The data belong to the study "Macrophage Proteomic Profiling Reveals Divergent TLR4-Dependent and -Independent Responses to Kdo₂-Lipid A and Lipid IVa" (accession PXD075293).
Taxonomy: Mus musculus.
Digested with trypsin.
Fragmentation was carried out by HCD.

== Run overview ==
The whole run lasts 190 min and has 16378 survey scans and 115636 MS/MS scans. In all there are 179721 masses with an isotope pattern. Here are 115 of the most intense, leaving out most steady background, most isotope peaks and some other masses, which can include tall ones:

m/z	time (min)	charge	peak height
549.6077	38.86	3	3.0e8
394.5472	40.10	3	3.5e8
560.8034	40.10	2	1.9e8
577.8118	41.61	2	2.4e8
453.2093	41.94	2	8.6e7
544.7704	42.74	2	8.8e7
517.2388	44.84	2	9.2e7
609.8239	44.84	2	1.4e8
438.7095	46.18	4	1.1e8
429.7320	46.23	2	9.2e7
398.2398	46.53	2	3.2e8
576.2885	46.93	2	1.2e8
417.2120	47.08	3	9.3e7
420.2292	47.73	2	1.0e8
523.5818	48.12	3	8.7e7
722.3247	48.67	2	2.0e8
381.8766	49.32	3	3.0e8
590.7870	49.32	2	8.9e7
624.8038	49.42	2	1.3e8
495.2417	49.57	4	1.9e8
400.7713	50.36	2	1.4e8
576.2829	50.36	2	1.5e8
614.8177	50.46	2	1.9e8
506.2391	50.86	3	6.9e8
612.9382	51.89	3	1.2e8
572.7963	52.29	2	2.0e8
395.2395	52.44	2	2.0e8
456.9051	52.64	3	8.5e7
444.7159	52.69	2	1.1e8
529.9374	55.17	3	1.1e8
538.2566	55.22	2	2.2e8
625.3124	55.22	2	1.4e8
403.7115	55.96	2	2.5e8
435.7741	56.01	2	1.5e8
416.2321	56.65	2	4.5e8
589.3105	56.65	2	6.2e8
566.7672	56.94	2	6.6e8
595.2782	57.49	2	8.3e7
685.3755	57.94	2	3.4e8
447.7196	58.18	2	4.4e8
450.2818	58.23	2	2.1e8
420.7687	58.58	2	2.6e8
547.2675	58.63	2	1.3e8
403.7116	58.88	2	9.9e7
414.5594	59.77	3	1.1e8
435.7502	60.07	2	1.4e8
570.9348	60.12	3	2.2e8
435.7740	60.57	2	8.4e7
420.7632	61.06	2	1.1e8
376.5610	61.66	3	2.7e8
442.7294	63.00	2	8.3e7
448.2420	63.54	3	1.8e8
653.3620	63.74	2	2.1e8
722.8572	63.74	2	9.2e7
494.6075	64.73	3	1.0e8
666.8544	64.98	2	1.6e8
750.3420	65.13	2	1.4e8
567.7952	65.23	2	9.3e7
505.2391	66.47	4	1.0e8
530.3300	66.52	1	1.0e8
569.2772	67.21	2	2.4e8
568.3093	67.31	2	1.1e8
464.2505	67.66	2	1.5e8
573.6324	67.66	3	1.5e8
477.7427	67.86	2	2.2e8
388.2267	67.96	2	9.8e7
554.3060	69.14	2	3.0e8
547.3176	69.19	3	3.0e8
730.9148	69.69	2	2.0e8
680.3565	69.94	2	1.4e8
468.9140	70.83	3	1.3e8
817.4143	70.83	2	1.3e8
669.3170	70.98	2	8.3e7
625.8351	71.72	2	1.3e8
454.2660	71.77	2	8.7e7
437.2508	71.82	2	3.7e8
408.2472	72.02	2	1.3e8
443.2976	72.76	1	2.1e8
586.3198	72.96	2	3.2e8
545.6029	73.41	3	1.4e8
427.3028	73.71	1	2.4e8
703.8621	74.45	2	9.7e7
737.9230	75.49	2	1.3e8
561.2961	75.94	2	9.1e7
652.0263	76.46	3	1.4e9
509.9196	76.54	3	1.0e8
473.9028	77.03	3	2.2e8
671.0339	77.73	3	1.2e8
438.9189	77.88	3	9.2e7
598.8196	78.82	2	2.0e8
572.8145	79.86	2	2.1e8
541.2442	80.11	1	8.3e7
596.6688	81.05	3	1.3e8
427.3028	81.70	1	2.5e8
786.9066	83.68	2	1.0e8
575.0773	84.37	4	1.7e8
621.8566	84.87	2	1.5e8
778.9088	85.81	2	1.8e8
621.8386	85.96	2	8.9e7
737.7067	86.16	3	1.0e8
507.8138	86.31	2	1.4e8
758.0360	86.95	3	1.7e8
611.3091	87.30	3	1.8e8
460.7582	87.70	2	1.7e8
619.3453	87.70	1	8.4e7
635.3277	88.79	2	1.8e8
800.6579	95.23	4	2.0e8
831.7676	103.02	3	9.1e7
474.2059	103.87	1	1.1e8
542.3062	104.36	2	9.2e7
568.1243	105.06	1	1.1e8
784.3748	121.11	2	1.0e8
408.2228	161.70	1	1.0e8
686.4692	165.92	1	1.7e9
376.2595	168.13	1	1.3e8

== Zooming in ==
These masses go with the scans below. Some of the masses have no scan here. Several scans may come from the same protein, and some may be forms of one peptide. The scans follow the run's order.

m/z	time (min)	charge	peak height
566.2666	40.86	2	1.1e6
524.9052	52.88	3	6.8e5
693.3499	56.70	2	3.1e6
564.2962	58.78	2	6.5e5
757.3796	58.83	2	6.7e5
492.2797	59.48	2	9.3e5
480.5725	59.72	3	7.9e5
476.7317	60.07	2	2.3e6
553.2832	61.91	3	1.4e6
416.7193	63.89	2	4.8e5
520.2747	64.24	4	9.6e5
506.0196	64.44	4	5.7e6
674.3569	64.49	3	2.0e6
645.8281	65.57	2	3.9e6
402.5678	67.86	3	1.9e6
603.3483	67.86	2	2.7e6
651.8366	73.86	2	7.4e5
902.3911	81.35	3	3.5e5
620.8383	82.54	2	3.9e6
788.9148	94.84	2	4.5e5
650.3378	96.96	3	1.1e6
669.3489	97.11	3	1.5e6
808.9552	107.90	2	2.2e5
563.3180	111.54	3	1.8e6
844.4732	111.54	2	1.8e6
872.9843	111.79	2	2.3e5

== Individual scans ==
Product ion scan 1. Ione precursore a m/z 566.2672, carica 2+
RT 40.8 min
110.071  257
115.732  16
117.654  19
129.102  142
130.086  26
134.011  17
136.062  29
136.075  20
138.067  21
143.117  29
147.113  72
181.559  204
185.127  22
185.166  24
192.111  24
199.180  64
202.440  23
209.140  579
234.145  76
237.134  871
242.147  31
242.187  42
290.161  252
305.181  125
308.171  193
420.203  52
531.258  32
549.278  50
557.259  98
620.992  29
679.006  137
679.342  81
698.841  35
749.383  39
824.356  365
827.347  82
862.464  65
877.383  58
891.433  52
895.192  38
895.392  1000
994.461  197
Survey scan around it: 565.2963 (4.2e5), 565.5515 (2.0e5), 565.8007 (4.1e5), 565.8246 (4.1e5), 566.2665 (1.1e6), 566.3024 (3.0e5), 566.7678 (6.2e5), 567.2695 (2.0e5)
Ions assigned: 147.113 = y1+ +K; 234.145 = y2+ +S; 305.181 = y3+ +A; 420.203 = y4+ +D; 824.356 = y7+ +PC[Carbamidomethyl]F; 895.392 = y8+ +A; 994.461 = y9+ +V; 237.134 = b2+ +HV; 308.171 = b3+ +A; 827.347 = b7+; 129.102 = y1-H2O+; 130.086 = y1-NH3+; 877.383 = y8-H2O+; 290.161 = b3-H2O+; 209.140 = a2+; 557.259 = parent-H2O++; 110.071 = imm(H)
Rank 1: HVAPC[Carbamidomethyl]FDASK - 99%
Protein: Filamin-A (Flna, Q8BTM8)

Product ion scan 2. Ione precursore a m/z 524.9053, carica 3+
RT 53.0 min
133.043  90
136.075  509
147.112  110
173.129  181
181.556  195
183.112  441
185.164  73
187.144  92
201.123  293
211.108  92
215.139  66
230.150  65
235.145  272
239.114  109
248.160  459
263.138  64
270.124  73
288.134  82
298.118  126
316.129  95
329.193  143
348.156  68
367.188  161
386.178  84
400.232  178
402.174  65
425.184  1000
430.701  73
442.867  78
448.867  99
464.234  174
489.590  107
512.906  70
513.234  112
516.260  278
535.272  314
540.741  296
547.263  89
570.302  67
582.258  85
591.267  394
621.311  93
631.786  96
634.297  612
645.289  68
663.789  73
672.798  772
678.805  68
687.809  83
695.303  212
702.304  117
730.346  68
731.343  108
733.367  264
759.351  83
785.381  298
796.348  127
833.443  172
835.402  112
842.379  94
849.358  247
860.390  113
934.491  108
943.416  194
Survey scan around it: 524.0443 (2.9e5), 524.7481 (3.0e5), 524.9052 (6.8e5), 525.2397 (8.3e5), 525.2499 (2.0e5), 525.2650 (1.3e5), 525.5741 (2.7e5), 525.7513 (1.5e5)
Ions assigned: 147.112 = y1+ +K; 248.160 = y2+ +T; 464.234 = y4+ +TD; 535.272 = y5+ +A; 695.303 = y6+ +C[Carbamidomethyl]; 348.156 = y6++; 796.348 = y7+ +T; 943.416 = y8+ +F; 540.741 = y9++ +H; 591.267 = y10++ +T; 672.798 = y11++ +Y; 448.867 = y11+++; 230.150 = y2-H2O+; 582.258 = y10-H2O++; 663.789 = y11-H2O++; 211.108 = b2-H2O+; 759.351 = b6-H2O+; 860.390 = b7-H2O+; 430.701 = b7-H2O++; 201.123 = a2+; 402.174 = int(YTH); 133.043 = imm(C(cam)); 136.075 = imm(Y)
Rank 1: EVYTHFTC[Carbamidomethyl]ATDTK - 99%
Protein: Guanine nucleotide-binding protein G(i) subunit alpha-3 (Gnai3, Q9DC51)

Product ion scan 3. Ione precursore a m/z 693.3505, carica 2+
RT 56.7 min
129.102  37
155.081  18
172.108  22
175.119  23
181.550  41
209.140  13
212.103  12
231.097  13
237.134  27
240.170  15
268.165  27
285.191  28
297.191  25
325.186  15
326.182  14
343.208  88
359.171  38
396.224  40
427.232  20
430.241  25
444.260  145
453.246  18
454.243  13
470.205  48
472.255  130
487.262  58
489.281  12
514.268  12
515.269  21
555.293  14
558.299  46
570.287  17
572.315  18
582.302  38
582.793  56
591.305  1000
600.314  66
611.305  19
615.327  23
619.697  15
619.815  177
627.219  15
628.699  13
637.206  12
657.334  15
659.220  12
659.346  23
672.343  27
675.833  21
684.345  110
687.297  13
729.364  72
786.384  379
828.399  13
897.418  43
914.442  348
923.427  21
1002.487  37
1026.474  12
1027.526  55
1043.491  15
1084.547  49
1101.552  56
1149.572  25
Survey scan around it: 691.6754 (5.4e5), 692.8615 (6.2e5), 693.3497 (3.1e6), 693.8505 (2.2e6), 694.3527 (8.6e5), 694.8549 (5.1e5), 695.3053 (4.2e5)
Ions assigned: 175.119 = y1+ +R; 343.208 = y3+ +PA; 430.241 = y4+ +S; 487.262 = y5+ +G; 558.299 = y6+ +A; 672.343 = y7+ +N; 729.364 = y8+ +G; 786.384 = y9+ +G; 914.442 = y10+ +Q; 1027.526 = y11+ +L; 514.268 = y11++; 1084.547 = y12+ +G; 591.305 = y13++ +P; 619.815 = y14++ +G; 359.171 = b4+; 472.255 = b5+ +L; 600.314 = b6+ +Q; 657.334 = b7+ +G; 828.399 = b9+ +GN; 1043.491 = b12+ +AGS; 326.182 = y3-NH3+; 897.418 = y10-NH3+; 582.793 = y13-NH3++; 611.305 = y14-NH3++; 454.243 = b5-H2O+; 582.302 = b6-H2O+; 444.260 = a5+; 572.315 = a6+; 684.345 = parent-H2O++; 155.081 = int(GP); 212.103 = int(GPG); 268.165 = int(PGL); 325.186 = int(GPGL); 396.224 = int(PGLQ); 453.246 = int(PGLQG)
Rank 1: FGPGLQGGNAGSPAR - 99%
Protein: Filamin-A (Flna, Q8BTM8)

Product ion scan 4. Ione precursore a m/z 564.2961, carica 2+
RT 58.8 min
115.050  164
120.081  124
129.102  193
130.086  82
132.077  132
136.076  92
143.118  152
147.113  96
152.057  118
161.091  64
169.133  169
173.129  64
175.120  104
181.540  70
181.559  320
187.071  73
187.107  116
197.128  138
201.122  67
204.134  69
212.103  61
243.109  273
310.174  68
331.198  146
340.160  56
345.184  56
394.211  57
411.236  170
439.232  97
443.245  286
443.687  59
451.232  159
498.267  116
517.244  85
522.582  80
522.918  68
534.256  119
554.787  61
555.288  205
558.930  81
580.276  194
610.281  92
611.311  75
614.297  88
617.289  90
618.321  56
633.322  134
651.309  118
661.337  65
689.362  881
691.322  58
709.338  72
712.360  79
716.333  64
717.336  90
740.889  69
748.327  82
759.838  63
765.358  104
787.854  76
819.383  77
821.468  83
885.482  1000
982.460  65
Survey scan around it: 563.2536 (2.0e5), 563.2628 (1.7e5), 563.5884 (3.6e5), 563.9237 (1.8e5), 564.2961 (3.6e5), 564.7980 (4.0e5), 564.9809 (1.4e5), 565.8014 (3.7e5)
Ions assigned: 147.113 = y1+ +K; 331.198 = y3+ +PS; 689.362 = y6+ +PNF; 345.184 = y6++; 885.482 = y8+ +PV; 443.245 = y8++; 115.050 = b2+ +GG; 243.109 = b3+ +Q; 340.160 = b4+ +P; 439.232 = b5+ +V; 129.102 = y1-H2O+; 130.086 = y1-NH3+; 498.267 = y9-H2O++; 411.236 = a5+; 555.288 = parent-H2O++; 169.133 = int(PV-CO); 197.128 = int(PV); 212.103 = int(PN); 120.081 = imm(F)
Rank 1: GGQPVPNFPSK - 99%
Protein: Filamin-A (Flna, Q8BTM8)

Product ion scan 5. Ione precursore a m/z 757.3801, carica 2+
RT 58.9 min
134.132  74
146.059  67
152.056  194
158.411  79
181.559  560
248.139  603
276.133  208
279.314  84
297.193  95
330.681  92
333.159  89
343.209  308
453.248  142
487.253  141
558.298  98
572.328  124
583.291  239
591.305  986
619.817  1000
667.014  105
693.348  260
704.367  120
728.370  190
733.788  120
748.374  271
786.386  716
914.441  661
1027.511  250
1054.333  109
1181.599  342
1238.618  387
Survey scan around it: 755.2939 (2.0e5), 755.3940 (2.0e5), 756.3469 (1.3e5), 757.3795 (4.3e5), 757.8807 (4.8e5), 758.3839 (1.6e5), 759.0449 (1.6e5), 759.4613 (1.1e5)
Ions assigned: 343.209 = y3+ +PAR; 558.298 = y6+ +AGS; 786.386 = y9+ +GGN; 914.441 = y10+ +Q; 1181.599 = y13+ +PGL; 591.305 = y13++; 1238.618 = y14+ +G; 619.817 = y14++; 693.348 = y15++ +F; 276.133 = b2+ +[Carbamidomethyl]-AF; 333.159 = b3+ +G; 728.370 = b7+; 248.139 = a2+; 748.374 = parent-H2O++; 453.248 = int(PGLQG)
Rank 1: [Carbamidomethyl]-AFGPGLQGGNAGSPAR - 45%; else anything else - 55%
Protein: Filamin-A (Flna, Q8BTM8), if the peptide is right

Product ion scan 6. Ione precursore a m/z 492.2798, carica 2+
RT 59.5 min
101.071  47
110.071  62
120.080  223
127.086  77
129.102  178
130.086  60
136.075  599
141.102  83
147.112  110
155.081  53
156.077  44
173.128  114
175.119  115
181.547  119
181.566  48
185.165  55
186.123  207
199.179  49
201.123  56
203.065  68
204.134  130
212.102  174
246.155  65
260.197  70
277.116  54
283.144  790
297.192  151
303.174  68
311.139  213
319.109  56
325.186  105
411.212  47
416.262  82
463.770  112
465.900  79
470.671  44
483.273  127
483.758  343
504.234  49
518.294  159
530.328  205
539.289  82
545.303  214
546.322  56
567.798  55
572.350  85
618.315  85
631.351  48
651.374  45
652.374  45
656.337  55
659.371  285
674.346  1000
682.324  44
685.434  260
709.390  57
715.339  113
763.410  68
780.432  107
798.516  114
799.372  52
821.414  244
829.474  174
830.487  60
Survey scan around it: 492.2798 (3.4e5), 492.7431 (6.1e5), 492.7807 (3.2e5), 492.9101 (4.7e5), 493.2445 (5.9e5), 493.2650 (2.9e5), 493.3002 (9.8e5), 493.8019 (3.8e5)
Ions assigned: 147.112 = y1+ +K; 204.134 = y2+ +G; 530.328 = y6+; 659.371 = y7+ +E; 829.474 = y9+ +GL; 463.770 = y10++ +P; 155.081 = b2+ +GP; 212.102 = b3+ +G; 325.186 = b4+ +L; 129.102 = y1-H2O+; 130.086 = y1-NH3+; 186.123 = y2-H2O+; 127.086 = a2+; 297.192 = a4+; 483.273 = parent-H2O++
Rank 1: GPGLEGGIVGK - 75%; else GPGLEGGLVGK - 25%
The sequence fits with Ile and with Leu.
Protein: Filamin-A (Flna, Q8BTM8) (or a close relative)

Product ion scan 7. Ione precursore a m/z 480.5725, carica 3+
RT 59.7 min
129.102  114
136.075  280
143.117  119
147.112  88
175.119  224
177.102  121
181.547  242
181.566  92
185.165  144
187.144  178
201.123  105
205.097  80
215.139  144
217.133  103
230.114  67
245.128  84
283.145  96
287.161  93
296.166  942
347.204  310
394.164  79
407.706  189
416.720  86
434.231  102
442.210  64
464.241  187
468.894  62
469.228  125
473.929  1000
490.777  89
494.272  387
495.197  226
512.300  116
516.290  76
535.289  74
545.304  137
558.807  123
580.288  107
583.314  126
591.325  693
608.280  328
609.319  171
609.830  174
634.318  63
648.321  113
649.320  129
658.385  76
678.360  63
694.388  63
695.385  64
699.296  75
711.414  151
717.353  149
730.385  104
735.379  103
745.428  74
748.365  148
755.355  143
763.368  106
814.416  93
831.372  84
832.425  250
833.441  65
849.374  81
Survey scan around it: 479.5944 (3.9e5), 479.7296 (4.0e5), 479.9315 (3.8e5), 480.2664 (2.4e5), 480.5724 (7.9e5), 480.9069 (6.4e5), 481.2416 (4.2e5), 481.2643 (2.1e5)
Ions assigned: 175.119 = y1+ +R; 347.204 = y3+ +TA; 494.272 = y4+ +F; 591.325 = y5+ +P; 296.166 = y5++; 678.360 = y6+ +S; 735.379 = y7+ +G; 832.425 = y8+ +P; 416.720 = y8++; 495.197 = b4+; 608.280 = b5+ +I; 287.161 = y5-H2O++; 814.416 = y8-H2O+; 831.372 = b8-H2O+; 580.288 = a5+
Rank 1: NDQHIPGSPFTAR - 99%
Protein: Filamin-A (Flna, Q8BTM8)

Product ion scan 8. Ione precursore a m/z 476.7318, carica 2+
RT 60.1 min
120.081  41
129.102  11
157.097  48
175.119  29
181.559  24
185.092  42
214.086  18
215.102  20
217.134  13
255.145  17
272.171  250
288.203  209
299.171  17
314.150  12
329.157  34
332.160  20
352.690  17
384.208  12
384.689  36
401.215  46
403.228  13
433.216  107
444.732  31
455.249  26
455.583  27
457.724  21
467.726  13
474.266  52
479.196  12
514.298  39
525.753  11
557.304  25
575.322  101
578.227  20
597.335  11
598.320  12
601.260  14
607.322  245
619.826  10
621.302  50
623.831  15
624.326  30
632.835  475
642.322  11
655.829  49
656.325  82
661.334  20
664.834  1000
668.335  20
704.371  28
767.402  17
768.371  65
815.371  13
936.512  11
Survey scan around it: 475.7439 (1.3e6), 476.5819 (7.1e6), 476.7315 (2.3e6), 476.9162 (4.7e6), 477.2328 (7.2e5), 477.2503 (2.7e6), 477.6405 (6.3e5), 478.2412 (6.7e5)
Ions assigned: 175.119 = y1+ +R; 288.203 = y2+ +I; 403.228 = y3+ +D; 474.266 = y4+ +A; 621.302 = y5+ +M[Oxidation]; 768.371 = y6+ +F; 384.689 = y6++; 433.216 = y7++ +P; 185.092 = b2+ +SP; 332.160 = b3+ +F; 479.196 = b4+ +M[Oxidation]; 557.304 = y5-CH4SO+; 704.371 = y6-CH4SO+; 352.690 = y6-CH4SO++; 401.215 = y7-CH4SO++; 314.150 = b3-H2O+; 601.260 = b6-CH4SO+; 157.097 = a2+; 444.732 = parent-CH4SO++; 467.726 = parent-H2O++; 578.227 = int(PFM[Oxidation]AD); 120.081 = imm(F)
Rank 1: SPFM[Oxidation]ADIR - 99%
Protein: Filamin-A (Flna, Q8BTM8)

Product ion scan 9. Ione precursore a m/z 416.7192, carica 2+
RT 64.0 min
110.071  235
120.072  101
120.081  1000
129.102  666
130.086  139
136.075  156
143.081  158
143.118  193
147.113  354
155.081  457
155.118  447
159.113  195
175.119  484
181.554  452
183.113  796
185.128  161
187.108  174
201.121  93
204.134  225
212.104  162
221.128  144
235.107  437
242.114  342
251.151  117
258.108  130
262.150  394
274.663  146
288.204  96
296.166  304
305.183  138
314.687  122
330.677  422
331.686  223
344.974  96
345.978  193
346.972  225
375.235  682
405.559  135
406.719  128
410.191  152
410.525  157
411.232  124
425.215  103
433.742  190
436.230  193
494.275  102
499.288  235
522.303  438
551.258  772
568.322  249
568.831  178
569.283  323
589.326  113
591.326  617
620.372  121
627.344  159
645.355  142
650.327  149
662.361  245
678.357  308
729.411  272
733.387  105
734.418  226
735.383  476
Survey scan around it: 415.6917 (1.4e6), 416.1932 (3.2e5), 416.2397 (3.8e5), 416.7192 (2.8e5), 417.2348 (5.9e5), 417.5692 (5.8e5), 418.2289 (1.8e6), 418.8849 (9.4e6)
Against scan 7, this peptide measures about 607.27 Da lighter. Shared peaks include scan 7's y1+, y4+, y5+, y5++, y6+ and y7+.
Ions assigned: 175.119 = y1+ +R; 494.275 = y4+ +FTA; 591.326 = y5+ +P; 296.166 = y5++; 678.357 = y6+ +S; 735.383 = y7+ +G; 155.081 = b2+ +PG; 242.114 = b3+ +S; 330.677 = y6-H2O++; 120.081 = imm(F)
Rank 1: PGSPFTAR - 98%
Protein: Filamin-A (Flna, Q8BTM8)

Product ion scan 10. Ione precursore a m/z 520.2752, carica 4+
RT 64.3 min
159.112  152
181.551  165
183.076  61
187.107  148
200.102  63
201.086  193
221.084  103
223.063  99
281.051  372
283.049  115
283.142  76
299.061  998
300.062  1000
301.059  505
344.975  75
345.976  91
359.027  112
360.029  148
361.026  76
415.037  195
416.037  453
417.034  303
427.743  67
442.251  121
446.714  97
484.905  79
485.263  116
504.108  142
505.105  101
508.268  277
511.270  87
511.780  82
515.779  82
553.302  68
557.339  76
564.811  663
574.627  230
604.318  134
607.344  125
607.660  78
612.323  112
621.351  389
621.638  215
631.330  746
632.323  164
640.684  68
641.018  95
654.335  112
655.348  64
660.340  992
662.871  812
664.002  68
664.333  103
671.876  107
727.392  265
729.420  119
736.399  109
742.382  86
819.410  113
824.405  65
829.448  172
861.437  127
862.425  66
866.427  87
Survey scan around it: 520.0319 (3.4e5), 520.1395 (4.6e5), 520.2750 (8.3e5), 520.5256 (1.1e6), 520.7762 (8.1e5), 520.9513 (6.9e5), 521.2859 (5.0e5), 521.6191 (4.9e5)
Ions assigned: 866.427 = y7+; 604.318 = y10++ +VGK[Carbamidomethyl]; 861.437 = y15++; 574.627 = y15+++; 612.323 = y16+++ +L; 631.330 = y17+++ +G; 660.340 = y18+++ +S; 187.107 = b2+ +VS; 159.112 = a2+
Rank 1: VSGLGDKVDVGK[Carbamidomethyl]DQEFTVK - 30%; else anything else - 70%
Protein: Filamin-A (Flna, Q8BTM8), if the peptide is right

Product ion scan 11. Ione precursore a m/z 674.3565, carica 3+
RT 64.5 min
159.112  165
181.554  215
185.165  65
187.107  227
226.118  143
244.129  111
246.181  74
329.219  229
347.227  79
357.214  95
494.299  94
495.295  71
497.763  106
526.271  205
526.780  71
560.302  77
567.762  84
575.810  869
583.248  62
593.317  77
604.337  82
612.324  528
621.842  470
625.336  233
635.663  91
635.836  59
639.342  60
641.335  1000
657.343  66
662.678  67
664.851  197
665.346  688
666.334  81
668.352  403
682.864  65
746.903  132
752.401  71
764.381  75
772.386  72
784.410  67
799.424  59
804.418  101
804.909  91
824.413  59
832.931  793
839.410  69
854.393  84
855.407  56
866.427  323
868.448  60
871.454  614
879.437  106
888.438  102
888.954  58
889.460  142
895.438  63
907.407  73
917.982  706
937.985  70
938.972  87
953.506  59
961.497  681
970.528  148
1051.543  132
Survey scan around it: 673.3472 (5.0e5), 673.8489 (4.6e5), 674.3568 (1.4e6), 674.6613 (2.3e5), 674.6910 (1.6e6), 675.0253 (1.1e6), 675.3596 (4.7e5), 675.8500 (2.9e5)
Ions assigned: 246.181 = y2+ +VK; 347.227 = y3+ +T; 494.299 = y4+ +F; 866.427 = y7+ +DQE; 497.763 = y8++ +K; 1051.543 = y9+ +G; 526.271 = y9++; 575.810 = y10++ +V; 682.864 = y12++ +VD; 746.903 = y13++ +K; 804.418 = y14++ +D; 832.931 = y15++ +G; 889.460 = y16++ +L; 593.317 = y16+++; 917.982 = y17++ +G; 612.324 = y17+++; 961.497 = y18++ +S; 641.335 = y18+++; 187.107 = b2+ +VS; 244.129 = b3+ +G; 357.214 = b4+ +L; 871.454 = b9+; 970.528 = b10+ +V; 635.836 = b13++ +GKD; 764.381 = b15++ +QE; 888.438 = b17++ +FT; 937.985 = b18++ +V; 329.219 = y3-H2O+; 824.413 = y15-NH3++; 226.118 = b3-H2O+; 639.342 = b7-H2O+; 953.506 = b10-NH3+; 879.437 = b17-H2O++; 159.112 = a2+; 668.352 = parent-H2O+++
Rank 1: VSGLGDKVDVGKDQEFTVK - 99%
Protein: Filamin-A (Flna, Q8BTM8)

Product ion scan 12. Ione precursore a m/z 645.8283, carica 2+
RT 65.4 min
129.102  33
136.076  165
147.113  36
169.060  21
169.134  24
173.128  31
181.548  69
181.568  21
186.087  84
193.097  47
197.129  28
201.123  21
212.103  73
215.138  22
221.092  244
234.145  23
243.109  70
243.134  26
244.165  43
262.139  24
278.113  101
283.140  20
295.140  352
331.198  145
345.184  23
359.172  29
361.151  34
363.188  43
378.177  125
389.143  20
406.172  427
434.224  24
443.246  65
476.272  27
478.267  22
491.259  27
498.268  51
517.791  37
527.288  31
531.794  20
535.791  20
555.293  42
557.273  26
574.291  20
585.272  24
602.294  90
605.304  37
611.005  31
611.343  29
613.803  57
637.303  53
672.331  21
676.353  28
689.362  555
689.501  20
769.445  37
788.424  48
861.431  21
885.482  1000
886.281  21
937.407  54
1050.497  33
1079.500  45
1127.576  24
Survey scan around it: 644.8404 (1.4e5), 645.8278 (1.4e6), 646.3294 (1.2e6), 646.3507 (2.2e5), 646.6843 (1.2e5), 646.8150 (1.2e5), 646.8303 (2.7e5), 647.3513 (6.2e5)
Against scan 4, the neutral mass is about 163.06 Da heavier. Recurring here: that scan's y1+, y3+, y6+, y6++, y8+ and y8++. Shifted by that mass: scan 4's b2+ to 278.113 (b3+ here), b3+ to 406.172 (b4+ here), b5+ to 602.294 (b6+ here).
Ions assigned: 147.113 = y1+ +K; 234.145 = y2+ +S; 331.198 = y3+ +P; 478.267 = y4+ +F; 689.362 = y6+ +PN; 345.184 = y6++; 788.424 = y7+ +V; 885.482 = y8+ +P; 443.246 = y8++; 1127.576 = y11+ +GGQ; 221.092 = b2+ +YG; 278.113 = b3+ +G; 406.172 = b4+ +Q; 602.294 = b6+ +PV; 129.102 = y1-H2O+; 672.331 = y6-NH3+; 498.268 = y9-H2O++; 555.293 = y11-H2O++; 389.143 = b4-NH3+; 585.272 = b6-NH3+; 193.097 = a2+; 378.177 = a4+; 169.134 = int(PV-CO); 186.087 = int(GQ); 197.129 = int(PV); 212.103 = int(PN); 243.109 = int(GGQ); 283.140 = int(GQP); 359.172 = int(PNF); 136.076 = imm(Y)
Rank 1: YGGQPVPNFPSK - 99%
Protein: Filamin-A (Flna, Q8BTM8)

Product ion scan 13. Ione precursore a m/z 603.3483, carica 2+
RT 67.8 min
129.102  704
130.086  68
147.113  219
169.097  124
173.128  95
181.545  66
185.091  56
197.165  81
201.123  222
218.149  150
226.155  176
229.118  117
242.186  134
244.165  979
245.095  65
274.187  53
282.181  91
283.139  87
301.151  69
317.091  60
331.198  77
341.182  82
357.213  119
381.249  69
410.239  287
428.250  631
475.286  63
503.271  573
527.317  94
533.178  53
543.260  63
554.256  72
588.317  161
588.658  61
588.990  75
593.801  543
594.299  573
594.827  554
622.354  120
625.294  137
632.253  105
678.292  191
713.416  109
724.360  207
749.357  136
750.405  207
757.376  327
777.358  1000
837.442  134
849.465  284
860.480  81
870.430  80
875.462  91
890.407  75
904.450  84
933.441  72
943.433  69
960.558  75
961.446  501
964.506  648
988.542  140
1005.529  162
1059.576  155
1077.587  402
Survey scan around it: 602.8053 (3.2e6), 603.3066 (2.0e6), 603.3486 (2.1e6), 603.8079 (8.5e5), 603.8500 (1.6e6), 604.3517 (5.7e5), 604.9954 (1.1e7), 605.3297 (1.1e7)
Ions assigned: 147.113 = y1+ +K; 218.149 = y2+ +A; 475.286 = y5+ +SGL; 622.354 = y6+ +F; 750.405 = y7+ +Q; 964.506 = y9+ +DV; 1077.587 = y10+ +L; 242.186 = b2+ +KL; 357.213 = b3+ +D; 875.462 = b8+; 988.542 = b9+ +L; 1059.576 = b10+ +A; 129.102 = y1-H2O+; 130.086 = y1-NH3+; 201.123 = y2-NH3+; 594.827 = parent-NH3++
Rank 1: KLDVQFSGLAK - 99%
Protein: Filamin-A (Flna, Q8BTM8)

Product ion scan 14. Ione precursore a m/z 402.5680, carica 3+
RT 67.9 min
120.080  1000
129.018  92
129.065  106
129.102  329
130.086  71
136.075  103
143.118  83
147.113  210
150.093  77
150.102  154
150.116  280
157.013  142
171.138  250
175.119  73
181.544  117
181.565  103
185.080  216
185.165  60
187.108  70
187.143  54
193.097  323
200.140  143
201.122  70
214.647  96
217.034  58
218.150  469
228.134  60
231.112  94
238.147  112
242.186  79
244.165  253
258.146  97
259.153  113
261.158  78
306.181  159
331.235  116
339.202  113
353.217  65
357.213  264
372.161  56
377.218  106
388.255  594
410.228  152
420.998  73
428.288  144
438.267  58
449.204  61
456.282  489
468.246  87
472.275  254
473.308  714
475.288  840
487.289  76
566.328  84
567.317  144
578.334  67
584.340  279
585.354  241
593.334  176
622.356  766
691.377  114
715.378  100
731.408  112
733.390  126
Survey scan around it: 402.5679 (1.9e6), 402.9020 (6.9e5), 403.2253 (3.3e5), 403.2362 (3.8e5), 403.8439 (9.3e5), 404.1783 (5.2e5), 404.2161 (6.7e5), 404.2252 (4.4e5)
Same neutral mass as scan 13, in a different charge state and at about the same time. Recurring here: scan 13's b2+, b3+, y1+, y2+, y5+ and y6+.
Ions assigned: 147.113 = y1+ +K; 218.150 = y2+ +A; 331.235 = y3+ +L; 388.255 = y4+ +G; 475.288 = y5+ +S; 238.147 = y5++; 622.356 = y6+ +F; 242.186 = b2+ +KL; 357.213 = b3+ +D; 456.282 = b4+ +V; 584.340 = b5+ +Q; 731.408 = b6+ +F; 129.102 = y1-H2O+; 130.086 = y1-NH3+; 200.140 = y2-H2O+; 201.122 = y2-NH3+; 733.390 = y7-NH3+; 339.202 = b3-H2O+; 438.267 = b4-H2O+; 566.328 = b5-H2O+; 567.317 = b5-NH3+; 428.288 = a4+; 228.134 = int(VQ); 258.146 = int(SGL); 120.080 = imm(F)
Rank 1: KLDVQFSGLAK - 99%
Protein: Filamin-A (Flna, Q8BTM8)

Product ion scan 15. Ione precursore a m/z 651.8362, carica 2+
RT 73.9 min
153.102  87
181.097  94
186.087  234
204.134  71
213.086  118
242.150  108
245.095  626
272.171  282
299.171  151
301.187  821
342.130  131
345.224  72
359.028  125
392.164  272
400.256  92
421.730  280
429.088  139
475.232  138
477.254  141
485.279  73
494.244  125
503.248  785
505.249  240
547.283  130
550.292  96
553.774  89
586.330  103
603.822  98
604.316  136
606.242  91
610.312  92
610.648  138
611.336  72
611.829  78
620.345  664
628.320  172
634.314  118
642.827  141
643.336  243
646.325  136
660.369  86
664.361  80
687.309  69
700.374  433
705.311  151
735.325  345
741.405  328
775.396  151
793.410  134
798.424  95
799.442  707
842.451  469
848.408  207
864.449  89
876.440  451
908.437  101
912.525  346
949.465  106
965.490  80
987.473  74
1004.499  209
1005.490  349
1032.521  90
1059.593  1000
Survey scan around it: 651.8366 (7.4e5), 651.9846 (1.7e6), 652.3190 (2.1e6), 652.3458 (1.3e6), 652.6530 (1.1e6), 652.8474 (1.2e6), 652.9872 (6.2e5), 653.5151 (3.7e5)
Ions assigned: 345.224 = y3+ +GLR; 547.283 = y5+ +SD; 660.369 = y6+ +L; 775.396 = y7+ +D; 876.440 = y8+ +T; 1004.499 = y9+ +Q; 186.087 = b2+ +AN; 299.171 = b3+ +L; 643.336 = y6-NH3+; 987.473 = y9-NH3+; 494.244 = y9-NH3++; 550.292 = y10-H2O++; 642.827 = parent-H2O++
Rank 1: ANLQTDLSDGLR - 99%
Protein: Filamin-A (Flna, Q8BTM8)

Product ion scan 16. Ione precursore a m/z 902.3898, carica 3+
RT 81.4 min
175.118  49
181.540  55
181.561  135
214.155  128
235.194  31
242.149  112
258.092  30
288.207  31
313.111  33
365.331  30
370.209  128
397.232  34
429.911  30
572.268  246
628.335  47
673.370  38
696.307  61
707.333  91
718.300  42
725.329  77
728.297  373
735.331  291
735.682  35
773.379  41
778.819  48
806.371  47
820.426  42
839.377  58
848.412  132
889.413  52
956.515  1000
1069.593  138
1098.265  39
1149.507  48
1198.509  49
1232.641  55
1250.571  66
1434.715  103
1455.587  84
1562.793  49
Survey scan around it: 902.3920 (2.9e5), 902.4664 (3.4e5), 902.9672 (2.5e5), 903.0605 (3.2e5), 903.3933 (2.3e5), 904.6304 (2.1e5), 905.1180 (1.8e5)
Ions assigned: 725.329 = y7+; 839.377 = y8+ +N; 1198.509 = y11+ +ETE; 1455.587 = y13+ +PC[Carbamidomethyl]; 728.297 = y13++; 778.819 = y14++ +T; 806.371 = b7+; 1250.571 = b11+
Rank 1: EVYEGEVTELTPC[Carbamidomethyl]ETENPM[Oxidation]GGYGK - 35%; else anything else - 65%
Protein: RuvB-like 1 (Ruvbl1, P60122), if the peptide is right

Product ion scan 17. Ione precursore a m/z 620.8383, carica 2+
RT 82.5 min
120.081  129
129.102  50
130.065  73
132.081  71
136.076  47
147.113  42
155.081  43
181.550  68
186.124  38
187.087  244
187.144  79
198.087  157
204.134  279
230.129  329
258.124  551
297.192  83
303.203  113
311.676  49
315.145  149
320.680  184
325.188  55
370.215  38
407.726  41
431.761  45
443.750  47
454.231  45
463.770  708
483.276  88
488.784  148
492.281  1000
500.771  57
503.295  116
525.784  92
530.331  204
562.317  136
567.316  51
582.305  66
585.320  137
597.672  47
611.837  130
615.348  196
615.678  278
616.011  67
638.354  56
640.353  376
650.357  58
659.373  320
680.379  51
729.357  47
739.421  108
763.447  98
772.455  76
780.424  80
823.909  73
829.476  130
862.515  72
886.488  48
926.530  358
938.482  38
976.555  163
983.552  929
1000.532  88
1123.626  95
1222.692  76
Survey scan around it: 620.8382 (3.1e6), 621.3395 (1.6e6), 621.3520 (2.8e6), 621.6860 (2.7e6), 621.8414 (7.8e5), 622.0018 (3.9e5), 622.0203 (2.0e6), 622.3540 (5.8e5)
Ions assigned: 147.113 = y1+ +K; 204.134 = y2+ +G; 303.203 = y3+ +V; 530.331 = y6+ +GGI; 659.373 = y7+ +E; 772.455 = y8+ +L; 829.476 = y9+ +G; 926.530 = y10+ +P; 463.770 = y10++; 983.552 = y11+ +G; 492.281 = y11++; 585.320 = y12++ +W; 258.124 = b2+ +AW; 315.145 = b3+ +G; 582.305 = b6+ +PGL; 938.482 = b10+; 129.102 = y1-H2O+; 186.124 = y2-H2O+; 483.276 = y11-H2O++; 230.129 = a2+; 611.837 = parent-H2O++; 155.081 = int(GP); 325.188 = int(GPGL); 454.231 = int(PGLEG)
Rank 1: AWGPGLEGGIVGK - 99%
Protein: Filamin-A (Flna, Q8BTM8)
Looks chimeric with: APIRPDIVNFVHTNLR/3 at m/z 621.35, with 503.295 = y4+; 640.353 = y5+; 739.421 = y6+; 763.447 = b7+; 862.515 = b8+; 886.488 = y7+; 976.555 = b9+; 1000.532 = y8+; 1123.626 = b10+; 1222.692 = b11+

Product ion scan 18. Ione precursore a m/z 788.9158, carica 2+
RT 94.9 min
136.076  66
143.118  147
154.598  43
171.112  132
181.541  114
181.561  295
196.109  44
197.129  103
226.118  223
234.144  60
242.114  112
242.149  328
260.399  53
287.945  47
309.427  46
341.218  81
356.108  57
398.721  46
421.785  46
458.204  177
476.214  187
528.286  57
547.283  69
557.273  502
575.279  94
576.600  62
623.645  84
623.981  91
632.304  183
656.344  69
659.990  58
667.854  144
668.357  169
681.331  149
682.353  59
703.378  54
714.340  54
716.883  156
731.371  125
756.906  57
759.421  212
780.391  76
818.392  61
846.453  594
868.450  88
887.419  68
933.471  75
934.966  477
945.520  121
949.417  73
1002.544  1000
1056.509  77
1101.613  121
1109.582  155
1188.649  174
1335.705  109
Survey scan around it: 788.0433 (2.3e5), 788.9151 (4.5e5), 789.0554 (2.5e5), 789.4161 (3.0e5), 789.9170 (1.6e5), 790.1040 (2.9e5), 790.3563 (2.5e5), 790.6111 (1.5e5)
Ions assigned: 234.144 = y2+ +SK; 759.421 = y7+; 846.453 = y8+ +S; 945.520 = y9+ +V; 1002.544 = y10+ +G; 1101.613 = y11+ +V; 1188.649 = y12+ +S; 1335.705 = y13+ +F; 668.357 = y13++; 716.883 = y14++ +P; 242.114 = b2+ +[Carbamidomethyl]-SP; 476.214 = b4+ +FS; 575.279 = b5+ +V; 632.304 = b6+ +G; 731.371 = b7+ +V; 818.392 = b8+ +S; 458.204 = b4-H2O+; 557.273 = b5-H2O+; 547.283 = a5+; 703.378 = a7+; 780.391 = parent-NH3++
Rank 1: [Carbamidomethyl]-SPFSVGVSPSLDLSK - 85%; else anything else - 15%
Protein: Filamin-A (Flna, Q8BTM8)

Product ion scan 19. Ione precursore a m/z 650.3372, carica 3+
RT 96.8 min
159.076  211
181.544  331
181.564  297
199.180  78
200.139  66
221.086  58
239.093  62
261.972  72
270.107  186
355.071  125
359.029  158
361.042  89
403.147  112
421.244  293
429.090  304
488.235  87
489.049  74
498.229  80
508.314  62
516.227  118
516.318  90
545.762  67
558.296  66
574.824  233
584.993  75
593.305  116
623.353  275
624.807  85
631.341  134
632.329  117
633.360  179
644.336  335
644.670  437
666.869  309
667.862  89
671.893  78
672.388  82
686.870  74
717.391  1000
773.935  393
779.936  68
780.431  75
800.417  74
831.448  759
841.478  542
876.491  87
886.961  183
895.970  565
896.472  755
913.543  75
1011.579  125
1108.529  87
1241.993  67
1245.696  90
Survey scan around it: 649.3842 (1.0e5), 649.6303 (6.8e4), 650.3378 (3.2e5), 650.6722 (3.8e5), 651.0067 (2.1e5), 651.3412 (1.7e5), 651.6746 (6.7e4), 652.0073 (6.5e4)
Ions assigned: 516.318 = y4+; 631.341 = y5+ +D; 841.478 = y7+ +PL; 421.244 = y7++; 1011.579 = y9+ +GI; 574.824 = y10++ +H; 1245.696 = y11+ +P; 623.353 = y11++; 666.869 = y12++ +S; 717.391 = y13++ +T; 773.935 = y14++ +I; 831.448 = y15++ +D; 895.970 = y16++ +E; 159.076 = b2+ +GT; 403.147 = b4+ +ED; 516.227 = b5+ +I; 498.229 = b10++; 1108.529 = b11+ +I; 886.961 = y16-H2O++; 270.107 = b3-H2O+; 545.762 = b11-H2O++; 488.235 = a5+; 644.336 = parent-H2O+++; 644.670 = parent-H2O+++ 13C; 896.472 = y16++ 13C
Rank 1: GTEDITSPHGIPLDLLDR - 99%
Protein: RuvB-like 1 (Ruvbl1, P60122)

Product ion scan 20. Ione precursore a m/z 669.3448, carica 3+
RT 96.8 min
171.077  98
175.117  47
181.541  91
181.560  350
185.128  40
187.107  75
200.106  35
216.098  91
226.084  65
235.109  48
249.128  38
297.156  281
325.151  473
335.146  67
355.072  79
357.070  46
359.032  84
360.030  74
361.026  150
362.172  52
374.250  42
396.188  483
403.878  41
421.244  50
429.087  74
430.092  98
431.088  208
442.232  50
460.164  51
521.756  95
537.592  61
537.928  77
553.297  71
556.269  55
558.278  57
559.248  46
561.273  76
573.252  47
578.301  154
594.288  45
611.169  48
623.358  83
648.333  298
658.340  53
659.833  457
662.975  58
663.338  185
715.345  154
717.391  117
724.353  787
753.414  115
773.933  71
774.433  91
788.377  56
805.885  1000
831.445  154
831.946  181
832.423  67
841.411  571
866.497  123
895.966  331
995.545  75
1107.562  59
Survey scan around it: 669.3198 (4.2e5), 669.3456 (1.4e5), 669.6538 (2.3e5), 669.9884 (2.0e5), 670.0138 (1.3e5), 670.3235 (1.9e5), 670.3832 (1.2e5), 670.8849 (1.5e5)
Ions assigned: 175.117 = y1+ +R; 421.244 = y7++; 623.358 = y11++; 717.391 = y13++ +TS; 773.933 = y14++ +I; 831.445 = y15++ +D; 895.966 = y16++ +E; 216.098 = b2+ +[Carbamidomethyl]-GT; 460.164 = b4+ +ED; 573.252 = b5+ +I; 663.338 = parent-H2O+++; 774.433 = y14++ 13C; 831.946 = y15++ 13C
Rank 1: [Carbamidomethyl]-GTEDITSPHGIPLDLLDR - 30%; else anything else - 70%
Protein: RuvB-like 1 (Ruvbl1, P60122), if the peptide is right

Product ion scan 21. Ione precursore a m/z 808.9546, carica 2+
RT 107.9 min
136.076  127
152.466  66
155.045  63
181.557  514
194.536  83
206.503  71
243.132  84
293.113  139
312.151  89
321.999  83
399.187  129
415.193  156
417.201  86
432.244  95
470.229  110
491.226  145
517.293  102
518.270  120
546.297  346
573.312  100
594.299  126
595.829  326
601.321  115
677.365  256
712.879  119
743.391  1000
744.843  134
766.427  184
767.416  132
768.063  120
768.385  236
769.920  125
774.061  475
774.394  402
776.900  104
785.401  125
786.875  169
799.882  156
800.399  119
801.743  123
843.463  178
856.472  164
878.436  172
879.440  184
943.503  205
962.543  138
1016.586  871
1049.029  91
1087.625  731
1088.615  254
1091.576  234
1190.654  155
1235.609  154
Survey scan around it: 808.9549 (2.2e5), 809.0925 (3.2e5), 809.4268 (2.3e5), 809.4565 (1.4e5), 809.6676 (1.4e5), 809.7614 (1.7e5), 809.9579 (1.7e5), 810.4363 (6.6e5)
Ions assigned: 594.299 = y5+; 1016.586 = y9+; 1087.625 = y10+ +A; 243.132 = b2+ +LE; 417.201 = b4+ +SS; 601.321 = b6+ +IA; 312.151 = b3-H2O+; 399.187 = b4-H2O+
Rank 1: LESSIAPIVIFASNR - 90%
Protein: RuvB-like 1 (Ruvbl1, P60122)

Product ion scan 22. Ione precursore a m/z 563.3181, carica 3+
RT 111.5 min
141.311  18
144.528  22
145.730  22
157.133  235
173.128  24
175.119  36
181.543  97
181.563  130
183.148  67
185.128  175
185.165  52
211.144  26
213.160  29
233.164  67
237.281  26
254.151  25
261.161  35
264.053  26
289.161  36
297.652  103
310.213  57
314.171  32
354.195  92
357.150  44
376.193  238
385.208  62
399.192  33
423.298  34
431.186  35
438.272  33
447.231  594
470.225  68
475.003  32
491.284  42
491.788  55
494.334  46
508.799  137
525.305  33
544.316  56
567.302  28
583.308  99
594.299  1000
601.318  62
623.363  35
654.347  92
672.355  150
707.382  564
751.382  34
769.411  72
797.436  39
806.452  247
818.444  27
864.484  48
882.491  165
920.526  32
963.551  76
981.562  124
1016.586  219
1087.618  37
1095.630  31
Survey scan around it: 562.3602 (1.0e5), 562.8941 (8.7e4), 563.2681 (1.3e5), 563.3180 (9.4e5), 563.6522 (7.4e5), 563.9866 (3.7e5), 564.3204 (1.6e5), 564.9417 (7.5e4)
Compared with scan 21, this peptide measures about 71.04 Da heavier. Shared peaks include that scan's y5+, y9+ and y10+. Moved by the same mass: scan 21's b2+ to 314.171 (b3+ here), b6+ to 672.355 (b7+ here).
Ions assigned: 175.119 = y1+ +R; 289.161 = y2+ +N; 376.193 = y3+ +S; 447.231 = y4+ +A; 594.299 = y5+ +F; 297.652 = y5++; 707.382 = y6+ +I; 354.195 = y6++; 806.452 = y7+ +V; 1016.586 = y9+ +PI; 508.799 = y9++; 1087.618 = y10+ +A; 544.316 = y10++; 185.128 = b2+ +AL; 314.171 = b3+ +E; 601.318 = b6+ +SSI; 672.355 = b7+ +A; 769.411 = b8+ +P; 882.491 = b9+ +I; 981.562 = b10+ +V; 470.225 = b5-H2O+; 583.308 = b6-H2O+; 654.347 = b7-H2O+; 864.484 = b9-H2O+; 963.551 = b10-H2O+; 157.133 = a2+; 183.148 = int(PI-CO); 185.165 = int(IV-CO); 211.144 = int(PI); 213.160 = int(IV); 233.164 = int(IF-CO); 261.161 = int(IF); 310.213 = int(PIV); 423.298 = int(PIVI)
Rank 1: ALESSIAPIVIFASNR - 99%
Protein: RuvB-like 1 (Ruvbl1, P60122)

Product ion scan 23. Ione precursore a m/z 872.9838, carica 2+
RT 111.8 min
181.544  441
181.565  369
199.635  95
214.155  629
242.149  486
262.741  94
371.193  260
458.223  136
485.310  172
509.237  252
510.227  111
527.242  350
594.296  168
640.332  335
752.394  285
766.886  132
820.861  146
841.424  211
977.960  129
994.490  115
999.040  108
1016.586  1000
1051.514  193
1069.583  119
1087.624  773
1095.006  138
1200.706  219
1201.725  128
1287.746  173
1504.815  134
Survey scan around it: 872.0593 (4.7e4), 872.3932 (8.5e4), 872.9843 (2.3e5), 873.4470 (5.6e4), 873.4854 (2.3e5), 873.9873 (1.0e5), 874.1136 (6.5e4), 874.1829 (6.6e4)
Ions assigned: 594.296 = y5+; 1016.586 = y9+; 1087.624 = y10+ +A; 1200.706 = y11+ +I; 1287.746 = y12+ +S; 242.149 = b2+ +[Carbamidomethyl]-AL; 371.193 = b3+ +E; 458.223 = b4+ +S; 527.242 = b5-H2O+; 640.332 = b6-H2O+; 214.155 = a2+
Rank 1: [Carbamidomethyl]-ALESSIAPIVIFASNR - 40%; else anything else - 60%
Protein: RuvB-like 1 (Ruvbl1, P60122), if the peptide is right

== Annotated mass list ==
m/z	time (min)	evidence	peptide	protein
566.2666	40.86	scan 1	HVAPC[Carbamidomethyl]FDASK	Flna
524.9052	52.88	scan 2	EVYTHFTC[Carbamidomethyl]ATDTK	Gnai3
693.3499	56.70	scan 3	FGPGLQGGNAGSPAR	Flna
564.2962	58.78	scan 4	GGQPVPNFPSK	Flna
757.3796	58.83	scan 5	[Carbamidomethyl]-AFGPGLQGGNAGSPAR (only a guess)	Flna, if the peptide is right
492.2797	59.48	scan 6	GPGLEGGIVGK (I or L uncertain)	Flna (or a close relative)
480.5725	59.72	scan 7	NDQHIPGSPFTAR	Flna
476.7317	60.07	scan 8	SPFM[Oxidation]ADIR	Flna
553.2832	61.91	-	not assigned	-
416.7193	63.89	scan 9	PGSPFTAR	Flna
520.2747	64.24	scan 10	VSGLGDKVDVGK[Carbamidomethyl]DQEFTVK (only a guess)	Flna, if the peptide is right
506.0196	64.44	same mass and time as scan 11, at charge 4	VSGLGDKVDVGKDQEFTVK	Flna
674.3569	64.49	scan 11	VSGLGDKVDVGKDQEFTVK	Flna
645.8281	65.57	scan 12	YGGQPVPNFPSK	Flna
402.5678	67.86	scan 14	KLDVQFSGLAK	Flna
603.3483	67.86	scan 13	KLDVQFSGLAK	Flna
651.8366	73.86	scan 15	ANLQTDLSDGLR	Flna
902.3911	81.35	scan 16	EVYEGEVTELTPC[Carbamidomethyl]ETENPM[Oxidation]GGYGK (only a guess)	Ruvbl1, if the peptide is right
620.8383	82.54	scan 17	AWGPGLEGGIVGK	Flna
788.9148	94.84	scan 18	[Carbamidomethyl]-SPFSVGVSPSLDLSK	Flna
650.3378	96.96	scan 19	GTEDITSPHGIPLDLLDR	Ruvbl1
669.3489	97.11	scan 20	[Carbamidomethyl]-GTEDITSPHGIPLDLLDR (only a guess)	Ruvbl1, if the peptide is right
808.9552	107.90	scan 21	LESSIAPIVIFASNR	Ruvbl1
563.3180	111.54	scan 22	ALESSIAPIVIFASNR	Ruvbl1
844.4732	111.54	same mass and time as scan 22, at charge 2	ALESSIAPIVIFASNR	Ruvbl1
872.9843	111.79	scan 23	[Carbamidomethyl]-ALESSIAPIVIFASNR (only a guess)	Ruvbl1, if the peptide is right

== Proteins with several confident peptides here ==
- Scans 1, 3, 4, 6, 7, 8, 9, 11, 12, 13, 14, 15, 17 and 18: 13 peptides of Filamin-A (Flna, Q8BTM8). These scans cover residues 65-76, 581-593, 657-664, 906-916, 959-973, 976-994, 1073-1087, 1153-1162, 1235-1246 and 1939-1951 of its 2647 residues. 1 of the peptides could also come from a close relative. Scans 5 and 10 may belong here too.
- Scans 19, 21 and 22: 3 peptides of RuvB-like 1 (Ruvbl1, P60122). These scans cover residues 318-333 and 340-357 of its 456 residues. Scans 16, 20 and 23 may belong here too.